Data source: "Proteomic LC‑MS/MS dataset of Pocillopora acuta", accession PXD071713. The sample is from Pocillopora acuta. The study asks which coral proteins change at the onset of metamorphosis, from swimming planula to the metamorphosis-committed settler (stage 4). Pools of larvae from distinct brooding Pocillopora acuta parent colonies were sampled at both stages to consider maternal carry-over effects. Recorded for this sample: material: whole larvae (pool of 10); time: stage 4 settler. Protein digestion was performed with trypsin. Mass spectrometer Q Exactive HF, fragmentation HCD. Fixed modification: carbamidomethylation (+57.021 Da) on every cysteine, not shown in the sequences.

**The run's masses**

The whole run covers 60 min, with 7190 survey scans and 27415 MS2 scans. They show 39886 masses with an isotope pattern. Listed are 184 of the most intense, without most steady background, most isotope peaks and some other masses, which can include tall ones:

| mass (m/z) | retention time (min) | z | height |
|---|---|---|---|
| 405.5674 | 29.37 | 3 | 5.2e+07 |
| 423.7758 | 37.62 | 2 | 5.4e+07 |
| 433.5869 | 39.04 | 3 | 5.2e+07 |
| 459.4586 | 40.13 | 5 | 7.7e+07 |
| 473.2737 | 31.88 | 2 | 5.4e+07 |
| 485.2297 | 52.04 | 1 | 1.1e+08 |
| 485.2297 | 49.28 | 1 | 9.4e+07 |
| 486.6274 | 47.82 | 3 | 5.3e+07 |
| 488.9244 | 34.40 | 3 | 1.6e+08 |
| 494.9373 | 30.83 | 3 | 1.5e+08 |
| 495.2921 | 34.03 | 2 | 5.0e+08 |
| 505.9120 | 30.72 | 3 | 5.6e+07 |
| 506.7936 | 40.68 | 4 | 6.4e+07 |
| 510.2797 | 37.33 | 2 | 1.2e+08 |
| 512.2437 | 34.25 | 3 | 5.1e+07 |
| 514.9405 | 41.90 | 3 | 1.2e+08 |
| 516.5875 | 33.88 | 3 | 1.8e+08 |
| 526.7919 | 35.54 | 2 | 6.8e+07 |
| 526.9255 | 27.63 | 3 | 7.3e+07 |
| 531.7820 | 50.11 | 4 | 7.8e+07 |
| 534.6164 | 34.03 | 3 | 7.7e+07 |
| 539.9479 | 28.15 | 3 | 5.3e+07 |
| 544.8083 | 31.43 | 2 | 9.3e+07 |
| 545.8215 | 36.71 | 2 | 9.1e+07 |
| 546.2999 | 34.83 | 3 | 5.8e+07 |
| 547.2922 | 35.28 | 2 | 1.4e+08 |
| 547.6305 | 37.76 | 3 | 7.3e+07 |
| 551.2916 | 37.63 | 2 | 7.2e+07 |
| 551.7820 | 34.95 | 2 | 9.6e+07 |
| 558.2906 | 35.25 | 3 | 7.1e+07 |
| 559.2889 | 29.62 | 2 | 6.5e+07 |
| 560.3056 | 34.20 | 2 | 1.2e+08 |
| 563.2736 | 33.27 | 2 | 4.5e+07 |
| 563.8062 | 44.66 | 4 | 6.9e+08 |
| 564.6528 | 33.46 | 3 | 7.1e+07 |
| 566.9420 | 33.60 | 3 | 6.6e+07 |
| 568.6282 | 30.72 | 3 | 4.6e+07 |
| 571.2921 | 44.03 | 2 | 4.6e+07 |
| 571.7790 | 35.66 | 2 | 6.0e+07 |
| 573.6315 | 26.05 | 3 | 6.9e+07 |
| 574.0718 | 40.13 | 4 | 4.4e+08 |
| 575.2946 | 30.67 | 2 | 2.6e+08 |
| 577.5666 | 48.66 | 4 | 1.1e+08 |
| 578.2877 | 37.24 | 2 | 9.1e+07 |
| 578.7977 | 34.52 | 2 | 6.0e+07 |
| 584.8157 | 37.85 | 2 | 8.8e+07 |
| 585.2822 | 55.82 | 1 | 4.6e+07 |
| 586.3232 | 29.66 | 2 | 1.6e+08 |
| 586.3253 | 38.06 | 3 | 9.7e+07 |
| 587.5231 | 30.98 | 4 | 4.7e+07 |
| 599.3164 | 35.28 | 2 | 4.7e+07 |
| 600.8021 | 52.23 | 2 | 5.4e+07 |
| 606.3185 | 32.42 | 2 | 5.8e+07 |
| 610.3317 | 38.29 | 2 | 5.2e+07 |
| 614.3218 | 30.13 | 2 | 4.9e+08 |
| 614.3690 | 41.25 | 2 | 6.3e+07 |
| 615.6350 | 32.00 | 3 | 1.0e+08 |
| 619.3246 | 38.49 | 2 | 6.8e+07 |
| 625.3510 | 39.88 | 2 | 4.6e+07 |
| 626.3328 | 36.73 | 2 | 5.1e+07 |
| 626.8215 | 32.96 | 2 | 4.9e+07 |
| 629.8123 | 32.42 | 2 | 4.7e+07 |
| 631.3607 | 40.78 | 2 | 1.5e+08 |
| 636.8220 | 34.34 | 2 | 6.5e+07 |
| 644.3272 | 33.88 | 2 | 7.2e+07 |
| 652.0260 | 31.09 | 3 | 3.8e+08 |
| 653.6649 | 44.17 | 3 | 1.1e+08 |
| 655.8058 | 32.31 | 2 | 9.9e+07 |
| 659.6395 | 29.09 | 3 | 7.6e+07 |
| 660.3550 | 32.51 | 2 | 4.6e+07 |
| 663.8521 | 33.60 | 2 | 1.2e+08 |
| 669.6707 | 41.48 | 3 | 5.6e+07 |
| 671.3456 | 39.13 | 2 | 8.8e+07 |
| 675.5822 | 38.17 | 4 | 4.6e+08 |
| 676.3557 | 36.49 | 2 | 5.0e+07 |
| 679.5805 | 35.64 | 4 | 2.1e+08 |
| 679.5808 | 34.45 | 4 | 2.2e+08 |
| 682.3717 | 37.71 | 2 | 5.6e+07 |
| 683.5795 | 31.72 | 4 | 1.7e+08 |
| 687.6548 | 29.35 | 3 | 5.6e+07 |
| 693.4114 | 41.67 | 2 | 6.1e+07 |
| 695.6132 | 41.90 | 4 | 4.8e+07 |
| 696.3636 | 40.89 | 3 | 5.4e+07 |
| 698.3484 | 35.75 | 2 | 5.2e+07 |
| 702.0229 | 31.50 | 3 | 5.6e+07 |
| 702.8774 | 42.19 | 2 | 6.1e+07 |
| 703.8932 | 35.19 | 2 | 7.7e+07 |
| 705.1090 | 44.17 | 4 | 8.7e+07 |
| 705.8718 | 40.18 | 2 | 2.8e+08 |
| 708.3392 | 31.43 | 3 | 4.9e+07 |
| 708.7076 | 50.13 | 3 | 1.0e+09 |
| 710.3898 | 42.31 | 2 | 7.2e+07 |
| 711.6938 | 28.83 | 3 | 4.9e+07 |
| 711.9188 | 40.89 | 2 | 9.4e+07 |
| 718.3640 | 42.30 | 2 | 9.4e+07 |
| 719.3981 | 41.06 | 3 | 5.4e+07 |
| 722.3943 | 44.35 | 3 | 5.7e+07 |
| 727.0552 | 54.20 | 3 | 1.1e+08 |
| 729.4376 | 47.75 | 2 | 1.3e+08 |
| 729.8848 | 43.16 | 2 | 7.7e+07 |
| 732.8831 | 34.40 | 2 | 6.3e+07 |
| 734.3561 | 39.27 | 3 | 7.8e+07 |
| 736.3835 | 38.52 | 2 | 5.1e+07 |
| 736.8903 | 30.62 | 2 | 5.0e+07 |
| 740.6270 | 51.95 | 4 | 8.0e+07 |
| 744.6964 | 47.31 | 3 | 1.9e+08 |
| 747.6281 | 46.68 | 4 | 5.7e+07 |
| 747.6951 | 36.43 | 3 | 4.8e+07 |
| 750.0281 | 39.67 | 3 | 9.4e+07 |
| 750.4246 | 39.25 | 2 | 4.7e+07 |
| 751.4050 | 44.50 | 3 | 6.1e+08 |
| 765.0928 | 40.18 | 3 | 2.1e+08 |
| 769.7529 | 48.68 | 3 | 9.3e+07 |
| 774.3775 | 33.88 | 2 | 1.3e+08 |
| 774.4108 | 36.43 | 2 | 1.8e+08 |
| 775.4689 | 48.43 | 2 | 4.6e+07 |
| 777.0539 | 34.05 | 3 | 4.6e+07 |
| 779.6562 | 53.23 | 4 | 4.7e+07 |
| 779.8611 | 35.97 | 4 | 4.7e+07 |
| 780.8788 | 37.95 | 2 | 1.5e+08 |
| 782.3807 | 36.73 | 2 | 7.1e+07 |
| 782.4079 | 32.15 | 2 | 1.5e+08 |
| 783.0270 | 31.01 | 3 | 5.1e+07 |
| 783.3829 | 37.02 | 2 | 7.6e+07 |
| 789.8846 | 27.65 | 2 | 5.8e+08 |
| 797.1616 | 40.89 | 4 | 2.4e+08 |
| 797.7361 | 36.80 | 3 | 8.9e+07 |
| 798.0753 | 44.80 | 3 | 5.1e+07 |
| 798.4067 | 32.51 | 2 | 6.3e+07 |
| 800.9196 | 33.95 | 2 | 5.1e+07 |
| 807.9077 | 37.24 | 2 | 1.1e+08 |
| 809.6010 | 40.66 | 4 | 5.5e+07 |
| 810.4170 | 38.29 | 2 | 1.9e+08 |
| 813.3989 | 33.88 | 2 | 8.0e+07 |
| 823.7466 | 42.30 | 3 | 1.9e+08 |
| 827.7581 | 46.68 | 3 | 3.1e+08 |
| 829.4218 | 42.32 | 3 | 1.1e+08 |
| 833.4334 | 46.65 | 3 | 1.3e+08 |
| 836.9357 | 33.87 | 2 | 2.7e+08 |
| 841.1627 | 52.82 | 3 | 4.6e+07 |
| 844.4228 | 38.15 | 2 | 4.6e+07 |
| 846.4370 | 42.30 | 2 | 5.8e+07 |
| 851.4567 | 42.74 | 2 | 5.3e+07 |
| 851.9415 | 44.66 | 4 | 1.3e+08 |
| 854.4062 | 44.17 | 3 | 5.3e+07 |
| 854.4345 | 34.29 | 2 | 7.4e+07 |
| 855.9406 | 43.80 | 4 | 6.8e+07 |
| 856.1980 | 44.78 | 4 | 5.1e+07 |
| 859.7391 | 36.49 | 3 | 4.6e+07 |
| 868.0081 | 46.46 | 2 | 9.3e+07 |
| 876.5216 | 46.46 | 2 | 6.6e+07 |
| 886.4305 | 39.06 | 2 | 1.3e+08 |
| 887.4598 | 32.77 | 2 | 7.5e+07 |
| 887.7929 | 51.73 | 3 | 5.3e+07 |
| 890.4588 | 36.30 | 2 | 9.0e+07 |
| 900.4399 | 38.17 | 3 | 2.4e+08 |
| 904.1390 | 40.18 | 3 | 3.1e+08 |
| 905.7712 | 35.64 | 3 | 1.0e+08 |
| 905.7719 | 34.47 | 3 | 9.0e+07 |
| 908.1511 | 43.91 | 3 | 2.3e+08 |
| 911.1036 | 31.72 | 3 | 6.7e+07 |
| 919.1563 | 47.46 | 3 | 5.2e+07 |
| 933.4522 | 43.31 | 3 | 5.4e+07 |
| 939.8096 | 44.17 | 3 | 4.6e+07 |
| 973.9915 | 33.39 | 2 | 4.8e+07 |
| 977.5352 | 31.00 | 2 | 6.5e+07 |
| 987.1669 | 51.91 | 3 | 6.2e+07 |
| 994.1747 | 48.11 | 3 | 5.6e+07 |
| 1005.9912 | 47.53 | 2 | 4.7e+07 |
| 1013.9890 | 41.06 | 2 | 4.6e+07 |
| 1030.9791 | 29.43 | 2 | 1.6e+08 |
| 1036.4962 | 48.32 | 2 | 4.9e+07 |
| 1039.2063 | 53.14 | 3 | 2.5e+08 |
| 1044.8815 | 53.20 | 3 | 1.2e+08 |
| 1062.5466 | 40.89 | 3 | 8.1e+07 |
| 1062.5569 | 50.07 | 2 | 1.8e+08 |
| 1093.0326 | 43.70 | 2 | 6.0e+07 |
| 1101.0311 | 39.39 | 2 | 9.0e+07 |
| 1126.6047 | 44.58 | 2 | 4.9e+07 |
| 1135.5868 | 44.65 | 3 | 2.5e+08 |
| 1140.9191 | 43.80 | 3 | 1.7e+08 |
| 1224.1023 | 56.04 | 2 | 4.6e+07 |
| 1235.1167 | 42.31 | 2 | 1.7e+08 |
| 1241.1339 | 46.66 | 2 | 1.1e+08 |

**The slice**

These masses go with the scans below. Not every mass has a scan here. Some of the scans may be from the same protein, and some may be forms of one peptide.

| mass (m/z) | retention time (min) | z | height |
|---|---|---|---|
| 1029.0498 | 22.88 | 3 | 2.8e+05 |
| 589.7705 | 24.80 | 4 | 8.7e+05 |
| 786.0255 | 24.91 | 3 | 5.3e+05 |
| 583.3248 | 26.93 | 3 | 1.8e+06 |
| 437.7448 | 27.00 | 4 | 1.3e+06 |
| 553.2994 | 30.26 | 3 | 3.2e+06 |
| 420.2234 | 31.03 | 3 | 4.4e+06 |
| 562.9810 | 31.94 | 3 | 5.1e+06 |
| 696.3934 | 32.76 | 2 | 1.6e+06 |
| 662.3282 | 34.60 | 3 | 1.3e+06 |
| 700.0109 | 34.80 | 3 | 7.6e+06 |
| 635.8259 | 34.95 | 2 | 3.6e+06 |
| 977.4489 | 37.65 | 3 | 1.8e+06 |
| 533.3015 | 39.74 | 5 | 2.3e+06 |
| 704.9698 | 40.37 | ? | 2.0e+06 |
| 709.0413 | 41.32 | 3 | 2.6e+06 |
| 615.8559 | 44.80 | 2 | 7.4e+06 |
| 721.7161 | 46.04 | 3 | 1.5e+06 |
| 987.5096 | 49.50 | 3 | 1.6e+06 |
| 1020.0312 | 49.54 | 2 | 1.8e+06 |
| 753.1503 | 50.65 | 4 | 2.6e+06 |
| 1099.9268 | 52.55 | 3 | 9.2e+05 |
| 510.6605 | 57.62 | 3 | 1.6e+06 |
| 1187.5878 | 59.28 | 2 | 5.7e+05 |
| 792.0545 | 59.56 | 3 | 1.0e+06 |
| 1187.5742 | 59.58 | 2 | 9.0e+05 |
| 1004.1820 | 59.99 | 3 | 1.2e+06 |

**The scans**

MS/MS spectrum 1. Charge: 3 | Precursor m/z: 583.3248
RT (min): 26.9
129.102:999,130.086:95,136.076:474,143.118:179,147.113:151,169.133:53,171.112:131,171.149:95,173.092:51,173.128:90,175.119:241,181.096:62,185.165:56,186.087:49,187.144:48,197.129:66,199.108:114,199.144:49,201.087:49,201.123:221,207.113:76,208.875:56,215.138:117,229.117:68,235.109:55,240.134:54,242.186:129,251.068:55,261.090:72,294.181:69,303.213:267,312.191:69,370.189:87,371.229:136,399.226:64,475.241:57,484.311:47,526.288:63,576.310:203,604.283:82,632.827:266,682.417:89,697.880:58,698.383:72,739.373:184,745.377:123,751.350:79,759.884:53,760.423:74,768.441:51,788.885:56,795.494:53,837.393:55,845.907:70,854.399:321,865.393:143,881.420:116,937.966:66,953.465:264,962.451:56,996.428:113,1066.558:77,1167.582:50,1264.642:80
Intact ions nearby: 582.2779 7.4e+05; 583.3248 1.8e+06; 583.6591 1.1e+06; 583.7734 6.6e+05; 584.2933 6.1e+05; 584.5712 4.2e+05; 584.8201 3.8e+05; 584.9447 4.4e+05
Fragment annotation:
175.119  y1+ +R
303.213  y2+ +K
576.310  y5+ +GTD
739.373  y6+ +Y
370.189  y6++
854.399  y7+ +D
953.465  y8+ +V
1066.558  y9+ +I
1264.642  y11+ +PT
632.827  y11++
242.186  b2+ +LK
371.229  b3+ +E
484.311  b4+ +I
682.417  b6+ +PT
795.494  b7+ +I
745.377  y13-NH3++
171.112  int PT-CO
181.096  int PT-H2O
187.144  int TI-CO
197.129  int TI-H2O
199.108  int PT
215.138  int TI
294.181  int IPT-H2O
312.191  int IPT
526.288  int PTIVD
136.076  Y immonium
Putative peptide: LKEIPTIVDYGTDKR (almost certain)
Protein: Thioredoxin domain-containing protein 17 (pdam_00014191, A0A3M6V4T7, Pocillopora damicornis)

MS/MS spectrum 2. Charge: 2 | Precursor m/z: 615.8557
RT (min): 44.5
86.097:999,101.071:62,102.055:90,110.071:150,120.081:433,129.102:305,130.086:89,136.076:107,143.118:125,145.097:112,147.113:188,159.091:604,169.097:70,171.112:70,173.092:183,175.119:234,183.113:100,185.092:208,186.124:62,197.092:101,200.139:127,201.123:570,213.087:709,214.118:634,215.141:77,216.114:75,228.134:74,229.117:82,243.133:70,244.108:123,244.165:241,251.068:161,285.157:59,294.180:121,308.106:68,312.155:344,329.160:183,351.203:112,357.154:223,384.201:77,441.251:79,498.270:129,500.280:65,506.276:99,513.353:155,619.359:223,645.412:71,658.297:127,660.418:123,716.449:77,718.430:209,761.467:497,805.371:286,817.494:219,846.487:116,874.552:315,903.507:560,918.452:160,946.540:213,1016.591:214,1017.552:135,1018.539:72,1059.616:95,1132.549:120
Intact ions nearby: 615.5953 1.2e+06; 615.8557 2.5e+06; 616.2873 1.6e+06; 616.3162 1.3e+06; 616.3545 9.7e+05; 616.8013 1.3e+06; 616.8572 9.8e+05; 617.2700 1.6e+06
Fragment annotation:
175.119  y1+ +R
506.276  y4+ +MSL
619.359  y5+ +I
718.430  y6+ +V
846.487  y7+ +Q
903.507  y8+ +G
1016.591  y9+ +I
214.118  b2+ +VN
351.203  y6-NH3++
197.092  b2-NH3+
186.124  a2+
285.157  int NIG
86.097  L/I immonium
101.071  Q immonium
Putative peptide: VNIGQVIMSLR at M+1 (highly likely)
Protein: 60S ribosomal protein L10 (PMEA_00025846, A0AAU9VVH7, Pocillopora meandrina)
Probable co-eluting peptide: TAIETAMLLLR, 2+, precursor 616.36. Ions: b2+ 173.092, y5+ 645.412, y6+ 716.449, y7+ 817.494, y8+ 946.540, y9+ 1059.616

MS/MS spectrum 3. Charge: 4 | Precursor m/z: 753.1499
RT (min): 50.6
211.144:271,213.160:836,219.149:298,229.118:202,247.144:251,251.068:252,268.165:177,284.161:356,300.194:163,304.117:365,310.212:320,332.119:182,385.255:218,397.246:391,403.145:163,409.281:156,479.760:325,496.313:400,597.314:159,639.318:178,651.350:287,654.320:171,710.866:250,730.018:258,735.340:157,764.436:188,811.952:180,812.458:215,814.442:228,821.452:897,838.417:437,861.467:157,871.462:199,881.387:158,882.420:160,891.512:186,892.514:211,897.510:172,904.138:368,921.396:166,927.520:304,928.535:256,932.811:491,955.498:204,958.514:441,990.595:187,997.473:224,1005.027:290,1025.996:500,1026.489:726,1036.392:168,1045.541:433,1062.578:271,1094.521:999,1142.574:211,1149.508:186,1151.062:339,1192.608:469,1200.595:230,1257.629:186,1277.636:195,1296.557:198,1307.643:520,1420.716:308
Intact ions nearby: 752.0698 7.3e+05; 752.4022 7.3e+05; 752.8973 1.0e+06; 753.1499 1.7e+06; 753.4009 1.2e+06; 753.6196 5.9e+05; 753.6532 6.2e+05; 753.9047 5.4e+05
Fragment annotation:
651.350  y5+
764.436  y6+ +L
821.452  y7+ +G
958.514  y8+ +H
479.760  y8++
1045.541  y9+ +S
1192.608  y10+ +F
1307.643  y11+ +D
654.320  y11++
1420.716  y12+ +I
710.866  y12++
882.420  y15++ +DEV
997.473  y17++ +TE
1025.996  y18++ +G
1094.521  y19++ +H
730.018  y19+++
1151.062  y20++ +I
1200.595  y21++ +V
838.417  y22+++ +L
871.462  y23+++ +V
932.811  y25+++ +SP
213.160  b2+ +IV
300.194  b3+ +S
397.246  b4+ +P
496.313  b5+ +V
229.118  int EV
284.161  int VSP
310.212  int PVL
403.145  int GTED
409.281  int PVLV
1026.489  y18++ isotope
Putative peptide: IVSPVLVIHGTEDEVIDFSHGLAIYER at M+1 (almost certain)
Protein: palmitoyl-protein hydrolase (pdam_00021402, A0A3M6TMV2, Pocillopora damicornis)

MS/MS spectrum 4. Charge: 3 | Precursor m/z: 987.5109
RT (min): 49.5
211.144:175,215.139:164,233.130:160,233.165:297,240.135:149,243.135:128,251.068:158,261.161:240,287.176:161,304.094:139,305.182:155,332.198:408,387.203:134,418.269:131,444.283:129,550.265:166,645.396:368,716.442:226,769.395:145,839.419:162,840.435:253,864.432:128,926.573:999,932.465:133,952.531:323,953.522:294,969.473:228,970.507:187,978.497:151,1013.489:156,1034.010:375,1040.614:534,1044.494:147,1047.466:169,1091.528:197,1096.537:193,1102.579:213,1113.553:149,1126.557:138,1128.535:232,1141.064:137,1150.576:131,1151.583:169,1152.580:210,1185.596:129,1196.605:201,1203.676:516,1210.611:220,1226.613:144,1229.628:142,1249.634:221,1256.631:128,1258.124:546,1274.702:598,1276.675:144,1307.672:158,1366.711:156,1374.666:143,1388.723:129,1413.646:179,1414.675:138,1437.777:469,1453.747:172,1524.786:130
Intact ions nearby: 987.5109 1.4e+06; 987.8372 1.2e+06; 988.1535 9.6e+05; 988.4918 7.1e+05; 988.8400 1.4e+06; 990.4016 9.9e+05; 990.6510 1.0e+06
Fragment annotation:
1102.579  y10+
1096.537  y20++
1258.124  y23++ +PPE
332.198  b3+ +LAF
1256.631  y12-H2O+
1226.613  b23-H2O++
Putative peptide: LAFLPPEPTYSLQDLGDGTFGLHLTEK at M+1 (about even)
Protein: palmitoyl-protein hydrolase (pdam_00021402, A0A3M6TMV2, Pocillopora damicornis), if the peptide is right

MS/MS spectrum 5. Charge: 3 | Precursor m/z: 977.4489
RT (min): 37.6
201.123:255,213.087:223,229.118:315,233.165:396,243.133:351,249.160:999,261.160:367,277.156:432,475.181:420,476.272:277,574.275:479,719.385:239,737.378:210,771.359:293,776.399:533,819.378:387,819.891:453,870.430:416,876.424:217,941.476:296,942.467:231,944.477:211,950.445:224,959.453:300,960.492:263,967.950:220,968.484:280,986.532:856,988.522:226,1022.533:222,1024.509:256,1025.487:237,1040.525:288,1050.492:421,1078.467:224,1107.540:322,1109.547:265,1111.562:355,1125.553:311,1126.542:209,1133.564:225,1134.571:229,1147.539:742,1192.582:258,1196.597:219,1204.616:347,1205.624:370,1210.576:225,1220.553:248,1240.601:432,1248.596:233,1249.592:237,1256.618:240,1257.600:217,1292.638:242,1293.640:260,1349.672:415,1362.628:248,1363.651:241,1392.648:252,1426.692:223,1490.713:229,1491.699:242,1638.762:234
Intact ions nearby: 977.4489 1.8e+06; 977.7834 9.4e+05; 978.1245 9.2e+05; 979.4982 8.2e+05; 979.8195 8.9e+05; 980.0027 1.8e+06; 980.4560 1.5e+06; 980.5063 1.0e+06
Fragment annotation:
1050.492  y8+
1147.539  y9+ +P
574.275  y9++
229.118  b2+ +ID
771.359  b6+
870.430  b7+ +V
941.476  b8+ +A
1240.601  b11+ +TTP
1024.509  b9-H2O+
1125.553  b10-H2O+
201.123  a2+
475.181  int PDFD
Putative peptide: IDYLHEVATTPDFDYPPEFYEHTK at M+3 (highly likely)
Protein: Guanine nucleotide-binding protein G(s) subunit alpha (PMEA_00028726, A0AAU9W0X7, Pocillopora meandrina)

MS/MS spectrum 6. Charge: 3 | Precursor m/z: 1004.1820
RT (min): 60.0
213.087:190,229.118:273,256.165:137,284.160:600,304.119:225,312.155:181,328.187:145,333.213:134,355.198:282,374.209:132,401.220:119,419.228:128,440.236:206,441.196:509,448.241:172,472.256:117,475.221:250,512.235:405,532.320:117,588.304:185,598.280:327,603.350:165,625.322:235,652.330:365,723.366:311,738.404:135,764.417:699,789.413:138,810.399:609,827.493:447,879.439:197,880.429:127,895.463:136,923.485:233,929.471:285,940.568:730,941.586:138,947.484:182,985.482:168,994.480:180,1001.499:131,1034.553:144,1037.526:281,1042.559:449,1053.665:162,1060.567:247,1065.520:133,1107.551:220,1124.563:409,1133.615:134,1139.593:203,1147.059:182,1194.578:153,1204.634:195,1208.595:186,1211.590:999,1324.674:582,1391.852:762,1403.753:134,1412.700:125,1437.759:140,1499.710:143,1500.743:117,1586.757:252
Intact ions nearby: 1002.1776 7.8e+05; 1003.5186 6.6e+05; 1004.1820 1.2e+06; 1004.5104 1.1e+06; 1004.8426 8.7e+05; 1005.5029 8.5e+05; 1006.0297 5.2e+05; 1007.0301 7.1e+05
Fragment annotation:
333.213  y3+ +SVK
448.241  y4+ +D
652.330  y6+ +GF
723.366  y7+ +A
810.399  y8+ +S
923.485  y9+ +L
1037.526  y10+ +N
1124.563  y11+ +S
1211.590  y12+ +S
1324.674  y13+ +I
1437.759  y14+ +I
419.228  b4+
603.350  b6+ +LA
789.413  b8+ +AD
947.484  b10+ +GT
1060.567  b11+ +I
401.220  b4-H2O+
929.471  b10-H2O+
1042.559  b11-H2O+
213.087  int PD
229.118  int VE
256.165  int ALA
312.155  int PDV
441.196  int PDVE
512.235  int PDVEA
625.322  int PDVEAI
Putative peptide: FLSALAADGTIPDVEAIISSNLSAGFDSVK at M+2 (almost certain)
Protein: BRO1 domain-containing protein (PMEA_00014123, A0AAU9WZP3, Pocillopora meandrina)

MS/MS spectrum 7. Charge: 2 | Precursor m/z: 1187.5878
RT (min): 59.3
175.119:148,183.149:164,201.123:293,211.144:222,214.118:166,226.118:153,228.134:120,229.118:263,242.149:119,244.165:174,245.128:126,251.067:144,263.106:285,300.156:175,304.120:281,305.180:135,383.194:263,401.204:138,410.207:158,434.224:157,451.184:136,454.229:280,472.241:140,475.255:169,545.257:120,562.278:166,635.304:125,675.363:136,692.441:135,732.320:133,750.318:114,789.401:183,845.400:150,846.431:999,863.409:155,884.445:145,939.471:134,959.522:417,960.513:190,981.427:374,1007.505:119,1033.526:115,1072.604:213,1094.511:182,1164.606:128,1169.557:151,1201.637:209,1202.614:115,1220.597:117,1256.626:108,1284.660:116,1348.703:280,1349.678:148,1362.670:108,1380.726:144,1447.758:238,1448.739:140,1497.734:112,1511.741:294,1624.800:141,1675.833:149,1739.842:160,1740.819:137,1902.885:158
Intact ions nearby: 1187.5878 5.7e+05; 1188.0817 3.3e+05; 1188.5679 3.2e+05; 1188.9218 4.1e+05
Fragment annotation:
305.180  y3+ +GTK
434.224  y4+ +E
562.278  y5+ +Q
675.363  y6+ +L
789.401  y7+ +N
846.431  y8+ +G
959.522  y9+ +I
1072.604  y10+ +L
1201.637  y11+ +E
1348.703  y12+ +M[+15.9949]
1511.741  y13+ +Y
1624.800  y14+ +I
1739.842  y15+ +D
1902.885  y16+ +Y
229.118  b2+ +DL
300.156  b3+ +A
401.204  b4+ +T
472.241  b5+ +A
635.304  b6+ +Y
750.318  b7+ +D
863.409  b8+ +I
545.257  y5-NH3+
383.194  b4-H2O+
454.229  b5-H2O+
732.320  b7-H2O+
845.400  b8-H2O+
201.123  a2+
228.134  int NL
242.149  int LQ
451.184  int TAYD
Putative peptide: DLATAYDIYM[+15.9949]ELIGNLQEGTK (highly likely)
Protein: BRO1 domain-containing protein (PMEA_00014123, A0AAU9WZP3, Pocillopora meandrina)

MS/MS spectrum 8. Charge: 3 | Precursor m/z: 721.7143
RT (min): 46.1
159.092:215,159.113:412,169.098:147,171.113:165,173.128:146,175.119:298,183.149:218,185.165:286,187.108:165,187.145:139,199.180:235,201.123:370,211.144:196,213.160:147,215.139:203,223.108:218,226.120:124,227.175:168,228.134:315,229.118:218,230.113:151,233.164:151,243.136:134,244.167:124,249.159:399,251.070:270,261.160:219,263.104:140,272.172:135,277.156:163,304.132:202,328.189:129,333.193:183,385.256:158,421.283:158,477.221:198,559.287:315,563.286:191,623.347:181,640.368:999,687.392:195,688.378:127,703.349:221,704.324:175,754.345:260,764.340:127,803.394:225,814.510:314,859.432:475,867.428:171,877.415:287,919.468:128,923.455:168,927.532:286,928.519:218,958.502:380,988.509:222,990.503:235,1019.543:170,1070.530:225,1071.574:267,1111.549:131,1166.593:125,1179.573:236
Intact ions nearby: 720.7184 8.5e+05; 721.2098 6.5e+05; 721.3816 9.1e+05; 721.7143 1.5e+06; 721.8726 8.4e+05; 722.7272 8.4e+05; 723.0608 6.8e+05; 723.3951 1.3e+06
Fragment annotation:
333.193  y2+ +WK
559.287  y4+ +PE
687.392  y5+ +K
859.432  y7+ +GD
958.502  y8+ +V
1071.574  y9+ +I
169.098  b2+ +AP
764.340  b7+
877.415  b8+ +I
990.503  b9+ +L
223.108  y3-NH3++
228.134  a3+
159.092  W immonium
Putative peptide: APSDM[+15.9949]VFILVIVGDKPEWK at M+3 (highly likely)
Protein: Thioredoxin domain-containing protein 17 (pdam_00014191, A0A3M6V4T7, Pocillopora damicornis)

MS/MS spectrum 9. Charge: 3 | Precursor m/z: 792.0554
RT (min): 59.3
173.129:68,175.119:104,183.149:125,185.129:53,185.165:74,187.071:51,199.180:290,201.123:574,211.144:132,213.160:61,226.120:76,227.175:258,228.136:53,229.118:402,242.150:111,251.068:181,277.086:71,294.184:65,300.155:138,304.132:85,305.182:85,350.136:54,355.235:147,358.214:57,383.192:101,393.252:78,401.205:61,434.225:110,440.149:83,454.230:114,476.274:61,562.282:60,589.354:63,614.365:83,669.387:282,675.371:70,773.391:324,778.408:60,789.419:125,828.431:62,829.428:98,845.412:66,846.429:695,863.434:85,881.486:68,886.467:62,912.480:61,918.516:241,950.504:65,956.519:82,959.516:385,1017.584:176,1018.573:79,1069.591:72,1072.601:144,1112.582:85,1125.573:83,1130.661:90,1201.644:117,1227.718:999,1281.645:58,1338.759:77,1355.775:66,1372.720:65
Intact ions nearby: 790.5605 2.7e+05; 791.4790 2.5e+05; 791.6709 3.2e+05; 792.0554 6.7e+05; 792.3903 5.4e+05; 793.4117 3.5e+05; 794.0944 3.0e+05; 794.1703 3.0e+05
Same neutral mass as scan 7, at another charge and at about the same time. Shared peaks include scan 7's y4+, y5+, y6+, y7+, y8+, y9+, y10+ and y11+.
Fragment annotation:
305.182  y3+ +GTK
434.225  y4+ +E
562.282  y5+ +Q
675.371  y6+ +L
789.419  y7+ +N
846.429  y8+ +G
959.516  y9+ +I
1072.601  y10+ +L
1201.644  y11+ +E
229.118  b2+ +DL
300.155  b3+ +A
401.205  b4+ +T
828.431  y8-H2O+
383.192  b4-H2O+
454.230  b5-H2O+
845.412  b8-H2O+
201.123  a2+
350.136  int AYD
440.149  int YM[+15.9949]E
Putative peptide: DLATAYDIYM[+15.9949]ELIGNLQEGTK (almost certain)
Protein: BRO1 domain-containing protein (PMEA_00014123, A0AAU9WZP3, Pocillopora meandrina)
Probable co-eluting peptide: LLQPLVESLLESLK, 2+, precursor 791.48. Ions: b2+ 227.175, b3+ 355.235, y4+ 476.274, y5+ 589.354, y8+ 918.516, y9+ 1017.584, y10+ 1130.661, y11+ 1227.718, y12+ 1355.775

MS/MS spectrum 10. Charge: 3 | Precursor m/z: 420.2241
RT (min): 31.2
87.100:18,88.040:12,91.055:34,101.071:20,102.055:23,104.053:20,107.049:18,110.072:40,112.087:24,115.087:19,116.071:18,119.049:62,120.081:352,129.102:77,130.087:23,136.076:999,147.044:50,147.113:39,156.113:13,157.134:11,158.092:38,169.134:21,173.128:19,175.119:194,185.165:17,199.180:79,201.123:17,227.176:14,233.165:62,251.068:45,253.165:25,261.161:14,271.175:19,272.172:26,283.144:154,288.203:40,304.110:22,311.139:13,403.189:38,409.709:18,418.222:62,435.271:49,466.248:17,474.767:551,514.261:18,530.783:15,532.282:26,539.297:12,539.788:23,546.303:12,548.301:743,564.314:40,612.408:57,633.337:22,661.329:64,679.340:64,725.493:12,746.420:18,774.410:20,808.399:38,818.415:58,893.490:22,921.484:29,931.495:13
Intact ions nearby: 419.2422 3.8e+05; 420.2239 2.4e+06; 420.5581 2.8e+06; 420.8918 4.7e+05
Fragment annotation:
175.119  y1+ +R
288.203  y2+ +L
435.271  y3+ +F
564.314  y4+ +E
679.340  y5+ +D
418.222  y6++ +R
474.767  y7++ +I
548.301  y8++ +F
311.139  b2+ +YF
158.092  y1-NH3+
271.175  y2-NH3+
546.303  y4-H2O+
661.329  y5-H2O+
818.415  y6-NH3+
409.709  y6-NH3++
931.495  y7-NH3+
466.248  y7-NH3++
539.297  y8-H2O++
539.788  y8-NH3++
283.144  a2+
233.165  int FI-CO
261.161  int FI
514.261  int IRDE
88.040  D immonium
102.055  E immonium
112.087  R-NH3 immonium
120.081  F immonium
136.076  Y immonium
Putative peptide: YFIRDEFLR (almost certain)
Protein: Guanine nucleotide-binding protein G(s) subunit alpha (PMEA_00028726, A0AAU9W0X7, Pocillopora meandrina)

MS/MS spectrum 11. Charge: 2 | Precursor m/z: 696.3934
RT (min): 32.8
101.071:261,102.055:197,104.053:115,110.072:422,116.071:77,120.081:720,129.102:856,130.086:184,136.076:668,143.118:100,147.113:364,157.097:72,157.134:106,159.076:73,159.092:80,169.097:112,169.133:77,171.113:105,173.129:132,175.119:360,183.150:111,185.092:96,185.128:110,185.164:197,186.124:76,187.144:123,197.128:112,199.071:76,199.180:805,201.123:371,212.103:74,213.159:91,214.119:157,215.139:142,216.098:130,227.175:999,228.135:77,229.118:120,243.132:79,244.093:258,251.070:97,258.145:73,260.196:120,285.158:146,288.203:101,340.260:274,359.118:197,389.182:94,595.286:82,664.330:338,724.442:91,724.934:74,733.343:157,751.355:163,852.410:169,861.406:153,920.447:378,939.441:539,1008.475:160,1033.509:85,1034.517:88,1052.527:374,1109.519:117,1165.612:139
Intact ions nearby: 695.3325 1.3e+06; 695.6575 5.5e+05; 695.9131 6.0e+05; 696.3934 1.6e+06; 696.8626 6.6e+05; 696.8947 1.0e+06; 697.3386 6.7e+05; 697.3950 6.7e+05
Fragment annotation:
147.113  y1+ +K
664.330  y5+
751.355  y6+ +S
852.410  y7+ +T
939.441  y8+ +S
1052.527  y9+ +I
1165.612  y10+ +I
227.175  b2+ +LL
340.260  b3+ +I
129.102  y1-H2O+
130.086  y1-NH3+
258.145  y2-H2O+
1034.517  y9-H2O+
199.180  a2+
389.182  int PYQ
101.071  Q immonium
102.055  E immonium
136.076  Y immonium
Putative peptide: LLIISTSPYQEK (almost certain)
Protein: RuvB-like helicase (PMEA_00032545, A0AAU9XVY2, Pocillopora meandrina)

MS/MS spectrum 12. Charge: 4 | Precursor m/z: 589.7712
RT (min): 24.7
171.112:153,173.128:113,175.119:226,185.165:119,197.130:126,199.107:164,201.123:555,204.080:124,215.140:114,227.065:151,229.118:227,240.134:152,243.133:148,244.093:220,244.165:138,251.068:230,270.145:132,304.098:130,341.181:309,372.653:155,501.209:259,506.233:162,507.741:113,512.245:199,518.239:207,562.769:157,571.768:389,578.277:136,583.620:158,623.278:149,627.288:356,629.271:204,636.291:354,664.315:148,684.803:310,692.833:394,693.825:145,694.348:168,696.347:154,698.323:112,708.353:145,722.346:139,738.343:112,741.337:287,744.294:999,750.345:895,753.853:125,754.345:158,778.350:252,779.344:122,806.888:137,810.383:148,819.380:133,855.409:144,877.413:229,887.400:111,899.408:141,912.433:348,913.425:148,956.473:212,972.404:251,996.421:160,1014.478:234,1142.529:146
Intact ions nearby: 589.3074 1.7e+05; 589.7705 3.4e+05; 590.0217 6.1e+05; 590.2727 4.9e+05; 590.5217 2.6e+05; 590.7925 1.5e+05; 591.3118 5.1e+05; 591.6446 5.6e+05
Fragment annotation:
512.245  y5+
778.350  y7+ +HE
877.413  y8+ +V
1014.478  y9+ +H
507.741  y9++
1142.529  y11+ +GA
571.768  y11++
636.291  y12++ +E
692.833  y13++ +L
750.345  y14++ +D
806.888  y15++ +I
199.107  b2+ +TP
270.145  b3+ +A
341.181  b4+ +A
501.209  b5+ +C
629.271  b6+ +Q
744.294  b7+ +D
972.404  b9+ +ID
243.133  y2-H2O+
623.278  y6-H2O+
562.769  y11-H2O++
627.288  y12-H2O++
741.337  y14-H2O++
171.112  a2+
201.123  int DI-CO
229.118  int DI
240.134  int PAA
244.093  int QD
Putative peptide: TPAACQDIDLEGAHVHEHGGEL (almost certain)
Protein: Glucosidase 2 subunit beta (pdam_00002283, A0A3M6TFN7, Pocillopora damicornis)

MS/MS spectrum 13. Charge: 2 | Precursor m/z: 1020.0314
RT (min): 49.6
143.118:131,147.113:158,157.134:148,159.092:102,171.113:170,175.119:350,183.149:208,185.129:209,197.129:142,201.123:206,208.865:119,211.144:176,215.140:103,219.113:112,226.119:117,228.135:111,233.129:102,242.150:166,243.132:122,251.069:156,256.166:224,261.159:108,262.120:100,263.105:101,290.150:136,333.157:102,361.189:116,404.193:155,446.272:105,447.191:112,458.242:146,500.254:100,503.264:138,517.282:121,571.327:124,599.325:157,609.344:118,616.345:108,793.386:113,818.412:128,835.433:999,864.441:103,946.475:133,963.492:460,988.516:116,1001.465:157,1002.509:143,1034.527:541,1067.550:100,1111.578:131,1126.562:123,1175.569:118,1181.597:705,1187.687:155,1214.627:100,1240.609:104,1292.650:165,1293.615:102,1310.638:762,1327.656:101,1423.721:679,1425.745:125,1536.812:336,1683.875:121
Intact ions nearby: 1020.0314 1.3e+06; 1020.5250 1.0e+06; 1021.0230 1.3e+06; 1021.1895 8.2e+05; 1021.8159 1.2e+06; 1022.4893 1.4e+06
Fragment annotation:
175.119  y1+ +R
446.272  y4+ +SAL
835.433  y7+ +PEY
963.492  y8+ +Q
1034.527  y9+ +A
1181.597  y10+ +F
1310.638  y11+ +E
1423.721  y12+ +L
1536.812  y13+ +L
1683.875  y14+ +F
171.113  b2+ +VA
242.150  b3+ +A
503.264  b5+ +NF
616.345  b6+ +L
818.412  y7-NH3+
1293.615  y11-NH3+
599.325  b6-NH3+
988.516  b9-NH3+
143.118  a2+
157.134  int AL-CO
185.129  int AL
215.140  int LE-CO
219.113  int FA
226.119  int QP
243.132  int LE
261.159  int FL
262.120  int NF
333.157  int ANF
404.193  int AANF
Putative peptide: VAANFLLEFAQPEYSALR (almost certain)
Protein: WSC domain-containing protein (pdam_00010553, A0A3M6V5A4, Pocillopora damicornis)

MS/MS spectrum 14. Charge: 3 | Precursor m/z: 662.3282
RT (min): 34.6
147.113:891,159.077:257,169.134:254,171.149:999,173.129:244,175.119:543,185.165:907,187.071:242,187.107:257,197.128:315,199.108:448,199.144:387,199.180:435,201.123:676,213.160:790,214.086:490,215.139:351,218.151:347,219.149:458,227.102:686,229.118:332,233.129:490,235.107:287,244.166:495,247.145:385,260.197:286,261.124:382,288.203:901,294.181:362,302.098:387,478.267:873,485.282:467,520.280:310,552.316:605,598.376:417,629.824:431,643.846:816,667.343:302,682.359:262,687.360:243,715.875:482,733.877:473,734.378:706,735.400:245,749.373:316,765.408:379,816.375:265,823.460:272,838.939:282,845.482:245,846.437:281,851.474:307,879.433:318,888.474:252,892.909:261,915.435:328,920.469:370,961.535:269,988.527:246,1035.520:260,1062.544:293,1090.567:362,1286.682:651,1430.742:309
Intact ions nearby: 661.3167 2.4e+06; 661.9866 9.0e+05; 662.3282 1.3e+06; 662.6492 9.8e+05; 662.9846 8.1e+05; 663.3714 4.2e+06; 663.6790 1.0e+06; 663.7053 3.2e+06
Fragment annotation:
147.113  y1+ +K
260.197  y2+ +I
823.460  y7+
667.343  y11-H2O++
Putative peptide: FM[+15.9949]EPIHEYVLYTDAIK (about even)
Protein: PX domain-containing protein (pdam_00021894, A0A3M6UCG0, Pocillopora damicornis), if the peptide is right

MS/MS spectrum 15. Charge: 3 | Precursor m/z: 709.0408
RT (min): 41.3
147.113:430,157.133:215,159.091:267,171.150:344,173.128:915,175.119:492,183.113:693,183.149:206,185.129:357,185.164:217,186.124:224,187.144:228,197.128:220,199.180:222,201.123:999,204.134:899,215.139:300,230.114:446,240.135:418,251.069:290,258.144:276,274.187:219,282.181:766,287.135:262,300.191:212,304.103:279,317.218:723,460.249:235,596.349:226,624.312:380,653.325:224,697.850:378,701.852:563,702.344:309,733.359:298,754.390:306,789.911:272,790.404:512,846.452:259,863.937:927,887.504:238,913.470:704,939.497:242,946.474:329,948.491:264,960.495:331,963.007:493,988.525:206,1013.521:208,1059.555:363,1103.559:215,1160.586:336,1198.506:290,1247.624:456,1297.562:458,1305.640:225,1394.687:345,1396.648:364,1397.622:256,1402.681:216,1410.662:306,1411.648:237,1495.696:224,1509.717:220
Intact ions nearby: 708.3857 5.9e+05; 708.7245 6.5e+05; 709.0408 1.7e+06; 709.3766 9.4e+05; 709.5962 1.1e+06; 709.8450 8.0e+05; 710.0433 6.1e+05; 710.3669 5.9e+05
Fragment annotation:
175.119  y1+ +R
274.187  y2+ +V
460.249  y4+ +GE
887.504  y8+
1103.559  y10+ +DT
1160.586  y11+ +G
1247.624  y12+ +S
624.312  y12++
1394.687  y13+ +F
697.850  y13++
754.390  y14++ +L
789.911  y15++ +A
846.452  y16++ +L
948.491  y18++ +GF
230.114  b2+ +TQ
287.135  b3+ +G
939.497  y18-H2O++
Putative peptide: TQGFLALFSGDTGEIKGEVR (highly likely)
Protein: RuvB-like helicase (PMEA_00032545, A0AAU9XVY2, Pocillopora meandrina)

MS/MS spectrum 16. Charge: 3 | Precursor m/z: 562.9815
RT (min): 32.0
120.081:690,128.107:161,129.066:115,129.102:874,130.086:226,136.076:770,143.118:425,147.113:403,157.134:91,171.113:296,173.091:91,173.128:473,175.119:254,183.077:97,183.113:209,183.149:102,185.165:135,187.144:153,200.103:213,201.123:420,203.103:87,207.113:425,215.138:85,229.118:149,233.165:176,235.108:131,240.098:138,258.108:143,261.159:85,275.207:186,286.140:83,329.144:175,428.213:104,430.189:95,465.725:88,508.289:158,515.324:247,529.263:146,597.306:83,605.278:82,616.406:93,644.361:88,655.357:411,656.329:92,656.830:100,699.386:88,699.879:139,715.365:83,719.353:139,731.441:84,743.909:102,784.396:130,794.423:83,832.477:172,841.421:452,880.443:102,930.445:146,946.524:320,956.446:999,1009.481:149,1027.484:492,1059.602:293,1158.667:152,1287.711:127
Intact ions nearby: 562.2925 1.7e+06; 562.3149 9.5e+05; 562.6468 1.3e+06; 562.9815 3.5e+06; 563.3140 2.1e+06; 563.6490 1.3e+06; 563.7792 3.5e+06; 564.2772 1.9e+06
Fragment annotation:
147.113  y1+ +K
275.207  y2+ +K
616.406  y5+ +LLD
731.441  y6+ +D
832.477  y7+ +T
946.524  y8+ +N
1059.602  y9+ +I
1158.667  y10+ +V
1287.711  y11+ +E
644.361  y11++
743.909  y13++ +AQ
794.423  y14++ +T
201.123  b2+ +VT
529.263  b5+ +AQE
129.102  y1-H2O+
130.086  y1-NH3+
699.386  y12-H2O++
699.879  y12-NH3++
183.113  b2-H2O+
173.128  a2+
329.144  int AQE
428.213  int AQEV
Putative peptide: VTAQEVINTDLLDKK (almost certain)
Protein: Glucosidase 2 subunit beta (pdam_00002283, A0A3M6TFN7, Pocillopora damicornis)

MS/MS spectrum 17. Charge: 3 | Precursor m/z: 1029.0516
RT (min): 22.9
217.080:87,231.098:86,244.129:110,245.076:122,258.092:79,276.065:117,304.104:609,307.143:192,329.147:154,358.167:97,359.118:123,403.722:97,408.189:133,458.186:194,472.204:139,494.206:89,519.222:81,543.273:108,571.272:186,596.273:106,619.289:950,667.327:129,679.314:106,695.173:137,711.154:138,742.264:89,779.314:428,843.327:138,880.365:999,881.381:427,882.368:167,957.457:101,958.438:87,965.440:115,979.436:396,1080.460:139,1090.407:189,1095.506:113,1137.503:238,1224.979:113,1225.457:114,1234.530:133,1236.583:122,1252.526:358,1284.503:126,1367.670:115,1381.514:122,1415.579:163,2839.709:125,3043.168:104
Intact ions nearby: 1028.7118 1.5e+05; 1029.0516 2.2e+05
Fragment annotation:
307.143  y2+ +CK
408.189  y3+ +T
619.289  y5+ +PN
779.314  y6+ +C
880.365  y7+ +T
979.436  y8+ +V
1080.460  y9+ +T
1137.503  y10+ +G
1252.526  y11+ +D
1415.579  y12+ +Y
329.147  b3+ +VND
458.186  b4+ +E
571.272  b5+ +I
1234.530  y11-H2O+
543.273  a5+
217.080  int DE-CO
245.076  int DE
258.092  int CP
276.065  int CD
359.118  int NDE
472.204  int NDEI
Putative peptide: VNDEICDCCDGSDEYDGTVTCPNTCK at M+1 (almost certain)
Protein: Glucosidase 2 subunit beta (pdam_00002283, A0A3M6TFN7, Pocillopora damicornis)

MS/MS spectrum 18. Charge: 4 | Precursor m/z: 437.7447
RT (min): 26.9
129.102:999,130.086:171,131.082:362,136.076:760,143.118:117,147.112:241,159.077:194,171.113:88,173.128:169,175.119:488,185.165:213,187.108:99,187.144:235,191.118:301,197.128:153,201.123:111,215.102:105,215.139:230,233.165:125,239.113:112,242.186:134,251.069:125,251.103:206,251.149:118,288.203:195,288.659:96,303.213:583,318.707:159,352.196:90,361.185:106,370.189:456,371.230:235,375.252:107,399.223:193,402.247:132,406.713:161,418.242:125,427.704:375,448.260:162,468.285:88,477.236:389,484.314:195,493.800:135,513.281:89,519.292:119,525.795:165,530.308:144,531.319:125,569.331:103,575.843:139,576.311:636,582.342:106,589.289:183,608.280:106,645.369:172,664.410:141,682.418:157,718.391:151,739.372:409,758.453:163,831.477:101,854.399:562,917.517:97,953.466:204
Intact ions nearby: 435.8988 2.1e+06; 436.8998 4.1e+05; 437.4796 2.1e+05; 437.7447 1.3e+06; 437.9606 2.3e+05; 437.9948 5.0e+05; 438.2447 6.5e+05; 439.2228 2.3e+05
The same neutral mass as scan 1, at another charge and at about the same time. Shared peaks include that scan's b6+, y1+, y2+, y5+, y6+, y6++, y7+ and y8+.
Fragment annotation:
175.119  y1+ +R
303.213  y2+ +K
418.242  y3+ +D
519.292  y4+ +T
576.311  y5+ +G
288.659  y5++
739.372  y6+ +Y
370.189  y6++
854.399  y7+ +D
427.704  y7++
953.466  y8+ +V
477.236  y8++
242.186  b2+ +LK
371.230  b3+ +E
484.314  b4+ +I
682.418  b6+ +PT
361.185  y6-H2O++
664.410  b6-H2O+
131.082  int GT-CO
159.077  int GT
187.108  int VD-CO
187.144  int TI-CO
197.128  int TI-H2O
215.102  int VD
215.139  int TI
468.285  int KEIP
136.076  Y immonium
Putative peptide: LKEIPTIVDYGTDKR (almost certain)
Protein: Thioredoxin domain-containing protein 17 (pdam_00014191, A0A3M6V4T7, Pocillopora damicornis)

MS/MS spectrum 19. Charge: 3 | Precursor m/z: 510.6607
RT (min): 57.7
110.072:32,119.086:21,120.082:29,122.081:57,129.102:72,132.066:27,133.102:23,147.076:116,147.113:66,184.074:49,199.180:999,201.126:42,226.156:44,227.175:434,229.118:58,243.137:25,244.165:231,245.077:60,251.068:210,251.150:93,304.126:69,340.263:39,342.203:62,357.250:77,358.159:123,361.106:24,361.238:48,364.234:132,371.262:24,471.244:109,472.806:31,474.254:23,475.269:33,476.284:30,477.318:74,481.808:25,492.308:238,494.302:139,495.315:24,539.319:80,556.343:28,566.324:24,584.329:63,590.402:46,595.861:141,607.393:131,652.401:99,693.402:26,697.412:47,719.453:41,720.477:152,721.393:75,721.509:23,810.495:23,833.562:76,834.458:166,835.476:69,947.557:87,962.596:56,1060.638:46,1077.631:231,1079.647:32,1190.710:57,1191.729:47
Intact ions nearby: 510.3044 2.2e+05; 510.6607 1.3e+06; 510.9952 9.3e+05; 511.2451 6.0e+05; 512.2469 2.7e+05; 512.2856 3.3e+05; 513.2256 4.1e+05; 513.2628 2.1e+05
Fragment annotation:
147.113  y1+ +K
244.165  y2+ +P
357.250  y3+ +L
607.393  y5+ +LH
720.477  y6+ +L
833.562  y7+ +L
962.596  y8+ +E
481.808  y8++
1077.631  y9+ +D
539.319  y9++
1190.710  y10+ +L
595.861  y10++
652.401  y11++ +L
227.175  b2+ +LL
340.263  b3+ +L
697.412  b6+ +LDE
810.495  b7+ +L
129.102  y1-H2O+
226.156  y2-H2O+
199.180  a2+
229.118  int LD
245.077  int DE
251.150  int LH
342.203  int LLD
358.159  int LDE
364.234  int LLH
471.244  int LLDE
477.318  int LLLH
110.072  H immonium
Putative peptide: LLLLDELLLHLPK (almost certain)
Protein: UBR-type domain-containing protein (pdam_00005841, A0A3M6U6D1, Pocillopora damicornis)

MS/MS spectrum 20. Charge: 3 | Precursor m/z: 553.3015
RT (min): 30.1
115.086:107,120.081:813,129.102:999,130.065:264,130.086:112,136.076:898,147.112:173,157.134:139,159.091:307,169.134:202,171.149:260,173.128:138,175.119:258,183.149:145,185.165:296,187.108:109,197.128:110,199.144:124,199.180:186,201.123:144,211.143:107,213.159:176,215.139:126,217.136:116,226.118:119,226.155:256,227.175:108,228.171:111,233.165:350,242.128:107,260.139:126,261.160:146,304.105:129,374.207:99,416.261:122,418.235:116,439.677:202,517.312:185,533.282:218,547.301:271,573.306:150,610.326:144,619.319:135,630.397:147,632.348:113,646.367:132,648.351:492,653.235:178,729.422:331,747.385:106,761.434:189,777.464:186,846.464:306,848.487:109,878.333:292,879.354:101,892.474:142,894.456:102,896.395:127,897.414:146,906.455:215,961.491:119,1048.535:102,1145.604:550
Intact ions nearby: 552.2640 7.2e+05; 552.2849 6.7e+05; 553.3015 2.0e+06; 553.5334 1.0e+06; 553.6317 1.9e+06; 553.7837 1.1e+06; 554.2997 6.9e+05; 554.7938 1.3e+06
Fragment annotation:
175.119  y1+ +R
416.261  y3+ +QL
547.301  y4+ +M
648.351  y5+ +T
761.434  y6+ +L
1048.535  y9+ +SAE
1145.604  y10+ +P
573.306  y10++
610.326  b5+
260.139  a2+
159.091  W immonium
Putative peptide: WTPKPSAELTMQLR (highly likely)
Protein: BRO1 domain-containing protein (PMEA_00014123, A0AAU9WZP3, Pocillopora meandrina)

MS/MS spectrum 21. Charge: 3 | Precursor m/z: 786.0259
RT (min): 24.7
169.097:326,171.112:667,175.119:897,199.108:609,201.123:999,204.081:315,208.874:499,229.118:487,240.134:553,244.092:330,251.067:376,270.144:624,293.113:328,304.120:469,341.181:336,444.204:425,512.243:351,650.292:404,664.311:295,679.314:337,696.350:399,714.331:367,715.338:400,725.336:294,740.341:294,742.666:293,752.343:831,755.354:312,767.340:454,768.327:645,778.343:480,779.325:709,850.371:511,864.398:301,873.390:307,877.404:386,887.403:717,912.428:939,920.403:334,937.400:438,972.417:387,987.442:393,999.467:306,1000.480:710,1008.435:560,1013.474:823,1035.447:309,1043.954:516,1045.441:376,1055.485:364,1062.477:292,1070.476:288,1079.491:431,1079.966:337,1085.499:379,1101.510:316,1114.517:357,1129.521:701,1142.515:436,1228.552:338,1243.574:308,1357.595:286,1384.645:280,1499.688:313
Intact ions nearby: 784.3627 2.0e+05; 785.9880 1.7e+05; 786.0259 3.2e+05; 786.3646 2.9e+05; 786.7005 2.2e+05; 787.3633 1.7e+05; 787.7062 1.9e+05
The same neutral mass as scan 12, in a different charge state and at about the same time. The peaks in common include scan 12's b2+, b3+, b4+, b9+, y5+, y7+, y8+ and y11+.
Fragment annotation:
512.243  y5+
778.343  y7+ +HE
877.404  y8+ +V
1142.515  y11+ +GAH
1384.645  y13+ +LE
1499.688  y14+ +D
864.398  y16++ +DI
1008.435  y18++ +CQ
1043.954  y19++ +A
1079.491  y20++ +A
752.343  y21+++ +P
199.108  b2+ +TP
270.144  b3+ +A
341.181  b4+ +A
972.417  b9+
1085.499  b10+ +L
740.341  b14++
1035.447  y19-NH3++
1070.476  y20-H2O++
171.112  a2+
240.134  int PAA
244.092  int GGE
Putative peptide: TPAACQDIDLEGAHVHEHGGEL (almost certain)
Protein: Glucosidase 2 subunit beta (pdam_00002283, A0A3M6TFN7, Pocillopora damicornis)
Probable co-eluting peptide: CAQLREELENTTSEYEKEK, 3+, precursor 786.37. Ions: y5+ 696.350, b7+ 887.403, y7+ 912.428, b8+ 1000.480, y8+ 1013.474, y9+ 1114.517, b9+ 1129.521, b10+ 1243.574

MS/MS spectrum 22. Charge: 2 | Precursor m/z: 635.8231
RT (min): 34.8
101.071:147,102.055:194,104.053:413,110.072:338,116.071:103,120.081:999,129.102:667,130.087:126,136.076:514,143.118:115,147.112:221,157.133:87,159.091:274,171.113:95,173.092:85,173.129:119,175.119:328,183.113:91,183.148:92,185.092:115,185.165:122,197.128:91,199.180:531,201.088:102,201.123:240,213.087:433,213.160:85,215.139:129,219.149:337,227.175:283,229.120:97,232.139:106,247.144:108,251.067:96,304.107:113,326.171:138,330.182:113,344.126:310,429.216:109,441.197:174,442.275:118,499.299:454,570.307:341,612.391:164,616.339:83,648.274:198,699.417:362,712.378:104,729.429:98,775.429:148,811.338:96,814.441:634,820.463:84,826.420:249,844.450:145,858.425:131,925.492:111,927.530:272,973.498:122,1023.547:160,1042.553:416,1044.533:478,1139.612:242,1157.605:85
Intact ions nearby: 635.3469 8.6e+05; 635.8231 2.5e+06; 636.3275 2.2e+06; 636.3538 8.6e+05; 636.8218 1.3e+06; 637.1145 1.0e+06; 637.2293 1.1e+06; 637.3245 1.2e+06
Fragment annotation:
175.119  y1+ +R
232.139  y2+ +G
442.275  y4+ +PI
499.299  y5+ +G
612.391  y6+ +L
699.417  y7+ +S
814.441  y8+ +D
927.530  y9+ +I
1042.553  y10+ +D
1139.612  y11+ +P
570.307  y11++
344.126  b3+ +MPD
326.171  int PDI
441.197  int PDID
104.053  M immonium
Putative peptide: MPDIDSLGPIGR (highly likely)
Protein: BRO1 domain-containing protein (PMEA_00014123, A0AAU9WZP3, Pocillopora meandrina)

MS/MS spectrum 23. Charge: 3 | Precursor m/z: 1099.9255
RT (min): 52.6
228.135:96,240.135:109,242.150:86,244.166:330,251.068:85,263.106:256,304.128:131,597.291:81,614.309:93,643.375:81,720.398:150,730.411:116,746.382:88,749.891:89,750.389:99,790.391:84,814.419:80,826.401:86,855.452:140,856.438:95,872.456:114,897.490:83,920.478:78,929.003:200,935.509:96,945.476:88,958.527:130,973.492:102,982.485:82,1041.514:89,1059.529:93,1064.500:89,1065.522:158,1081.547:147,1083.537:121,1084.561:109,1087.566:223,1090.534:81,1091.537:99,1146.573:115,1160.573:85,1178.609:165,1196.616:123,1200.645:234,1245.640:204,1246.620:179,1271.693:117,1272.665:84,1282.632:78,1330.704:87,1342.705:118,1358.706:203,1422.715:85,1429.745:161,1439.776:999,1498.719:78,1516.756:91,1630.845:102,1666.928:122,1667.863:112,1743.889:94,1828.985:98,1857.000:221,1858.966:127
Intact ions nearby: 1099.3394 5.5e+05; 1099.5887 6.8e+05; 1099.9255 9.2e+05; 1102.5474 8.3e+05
Fragment annotation:
244.166  y2+ +PK
643.375  y6+
730.411  y7+ +S
958.527  y9+ +DL
1087.566  y10+ +E
1200.645  y11+ +I
1271.693  y12+ +A
1342.705  y13+ +A
1439.776  y14+ +P
720.398  y14++
1666.928  y16+ +NL
945.476  b8+
1059.529  b9+ +N
1146.573  b10+ +S
1245.640  b11+ +V
1358.706  b12+ +L
1429.745  b13+ +A
1516.756  b14+ +S
1743.889  b16+ +LN
872.456  b16++
1857.000  b17+ +L
929.003  b17++
1041.514  b9-H2O+
614.309  b11-H2O++
749.891  b14-H2O++
750.389  b14-NH3++
920.478  b17-NH3++
228.135  int LN
240.135  int PAA
242.150  int QL
597.291  int PAAIED
Putative peptide: LREGTQLM[+15.9949]NSVLASLNLPAAIEDLSGQTIPK at M+2 (almost certain)
Protein: BRO1 domain-containing protein (PMEA_00014123, A0AAU9WZP3, Pocillopora meandrina)

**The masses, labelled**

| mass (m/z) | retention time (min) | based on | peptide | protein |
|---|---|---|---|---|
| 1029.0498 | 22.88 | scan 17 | VNDEICDCCDGSDEYDGTVTCPNTCK at M+1 | Glucosidase 2 subunit beta (A0A3M6TFN7) |
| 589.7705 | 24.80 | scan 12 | TPAACQDIDLEGAHVHEHGGEL | Glucosidase 2 subunit beta (A0A3M6TFN7) |
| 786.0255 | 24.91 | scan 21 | TPAACQDIDLEGAHVHEHGGEL | Glucosidase 2 subunit beta (A0A3M6TFN7) |
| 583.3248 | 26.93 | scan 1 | LKEIPTIVDYGTDKR | Thioredoxin domain-containing protein 17 (A0A3M6V4T7) |
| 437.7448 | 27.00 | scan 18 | LKEIPTIVDYGTDKR | Thioredoxin domain-containing protein 17 (A0A3M6V4T7) |
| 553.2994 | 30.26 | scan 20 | WTPKPSAELTMQLR | BRO1 domain-containing protein (A0AAU9WZP3) |
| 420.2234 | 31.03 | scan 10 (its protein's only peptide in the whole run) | YFIRDEFLR | Guanine nucleotide-binding protein G(s) subunit alpha (A0AAU9W0X7) (rests on one peptide) |
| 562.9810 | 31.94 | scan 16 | VTAQEVINTDLLDKK | Glucosidase 2 subunit beta (A0A3M6TFN7) |
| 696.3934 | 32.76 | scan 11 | LLIISTSPYQEK | RuvB-like helicase (A0AAU9XVY2) |
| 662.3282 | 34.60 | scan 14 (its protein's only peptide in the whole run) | FM[+15.9949]EPIHEYVLYTDAIK (uncertain) | PX domain-containing protein (A0A3M6UCG0), if the peptide is right (rests on one peptide) |
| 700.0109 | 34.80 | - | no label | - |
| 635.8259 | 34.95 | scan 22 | MPDIDSLGPIGR | BRO1 domain-containing protein (A0AAU9WZP3) |
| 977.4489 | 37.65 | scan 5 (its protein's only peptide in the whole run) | IDYLHEVATTPDFDYPPEFYEHTK at M+3 | Guanine nucleotide-binding protein G(s) subunit alpha (A0AAU9W0X7) (rests on one peptide) |
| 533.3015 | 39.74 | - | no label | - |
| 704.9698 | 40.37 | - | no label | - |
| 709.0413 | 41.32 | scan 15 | TQGFLALFSGDTGEIKGEVR | RuvB-like helicase (A0AAU9XVY2) |
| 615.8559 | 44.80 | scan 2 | VNIGQVIMSLR at M+1 | 60S ribosomal protein L10 (A0AAU9VVH7) |
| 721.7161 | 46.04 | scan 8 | APSDM[+15.9949]VFILVIVGDKPEWK at M+3 | Thioredoxin domain-containing protein 17 (A0A3M6V4T7) |
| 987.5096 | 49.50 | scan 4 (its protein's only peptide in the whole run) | LAFLPPEPTYSLQDLGDGTFGLHLTEK at M+1 (uncertain) | palmitoyl-protein hydrolase (A0A3M6TMV2), if the peptide is right (rests on one peptide) |
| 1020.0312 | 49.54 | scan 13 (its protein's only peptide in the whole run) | VAANFLLEFAQPEYSALR | WSC domain-containing protein (A0A3M6V5A4) (rests on one peptide) |
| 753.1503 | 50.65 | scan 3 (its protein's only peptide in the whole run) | IVSPVLVIHGTEDEVIDFSHGLAIYER at M+1 | palmitoyl-protein hydrolase (A0A3M6TMV2) (rests on one peptide) |
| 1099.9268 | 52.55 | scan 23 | LREGTQLM[+15.9949]NSVLASLNLPAAIEDLSGQTIPK at M+2 | BRO1 domain-containing protein (A0AAU9WZP3) |
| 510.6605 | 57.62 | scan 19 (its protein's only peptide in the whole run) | LLLLDELLLHLPK | UBR-type domain-containing protein (A0A3M6U6D1) (rests on one peptide) |
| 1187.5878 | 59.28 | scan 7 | DLATAYDIYM[+15.9949]ELIGNLQEGTK | BRO1 domain-containing protein (A0AAU9WZP3) |
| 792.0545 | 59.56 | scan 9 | DLATAYDIYM[+15.9949]ELIGNLQEGTK | BRO1 domain-containing protein (A0AAU9WZP3) |
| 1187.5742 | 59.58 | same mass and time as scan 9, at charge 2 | DLATAYDIYM[+15.9949]ELIGNLQEGTK | BRO1 domain-containing protein (A0AAU9WZP3) |
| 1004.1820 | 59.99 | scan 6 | FLSALAADGTIPDVEAIISSNLSAGFDSVK at M+2 | BRO1 domain-containing protein (A0AAU9WZP3) |

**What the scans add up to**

- Scans 1, 8 and 18: 2 peptides of Thioredoxin domain-containing protein 17 (pdam_00014191, A0A3M6V4T7, Pocillopora damicornis). These scans cover residues 62-80 and 94-108 of its 126 residues.
- Scans 5 and 10: 2 peptides of Guanine nucleotide-binding protein G(s) subunit alpha (PMEA_00028726, A0AAU9W0X7, Pocillopora meandrina). These scans cover residues 114-137 and 325-333 of its 380 residues.
- Scans 6, 7, 9, 20, 22 and 23: 5 peptides of BRO1 domain-containing protein (PMEA_00014123, A0AAU9WZP3, Pocillopora meandrina). These scans cover residues 323-334, 385-415, 476-489, 585-614 and 657-677 of its 835 residues.
- Scans 11 and 15: 2 peptides of RuvB-like helicase (PMEA_00032545, A0AAU9XVY2, Pocillopora meandrina). These scans cover residues 209-228 and 309-320 of its 427 residues.
- Scans 12, 16, 17 and 21: 3 peptides of Glucosidase 2 subunit beta (pdam_00002283, A0A3M6TFN7, Pocillopora damicornis). These scans cover residues 105-130, 242-256 and 535-556 of its 556 residues.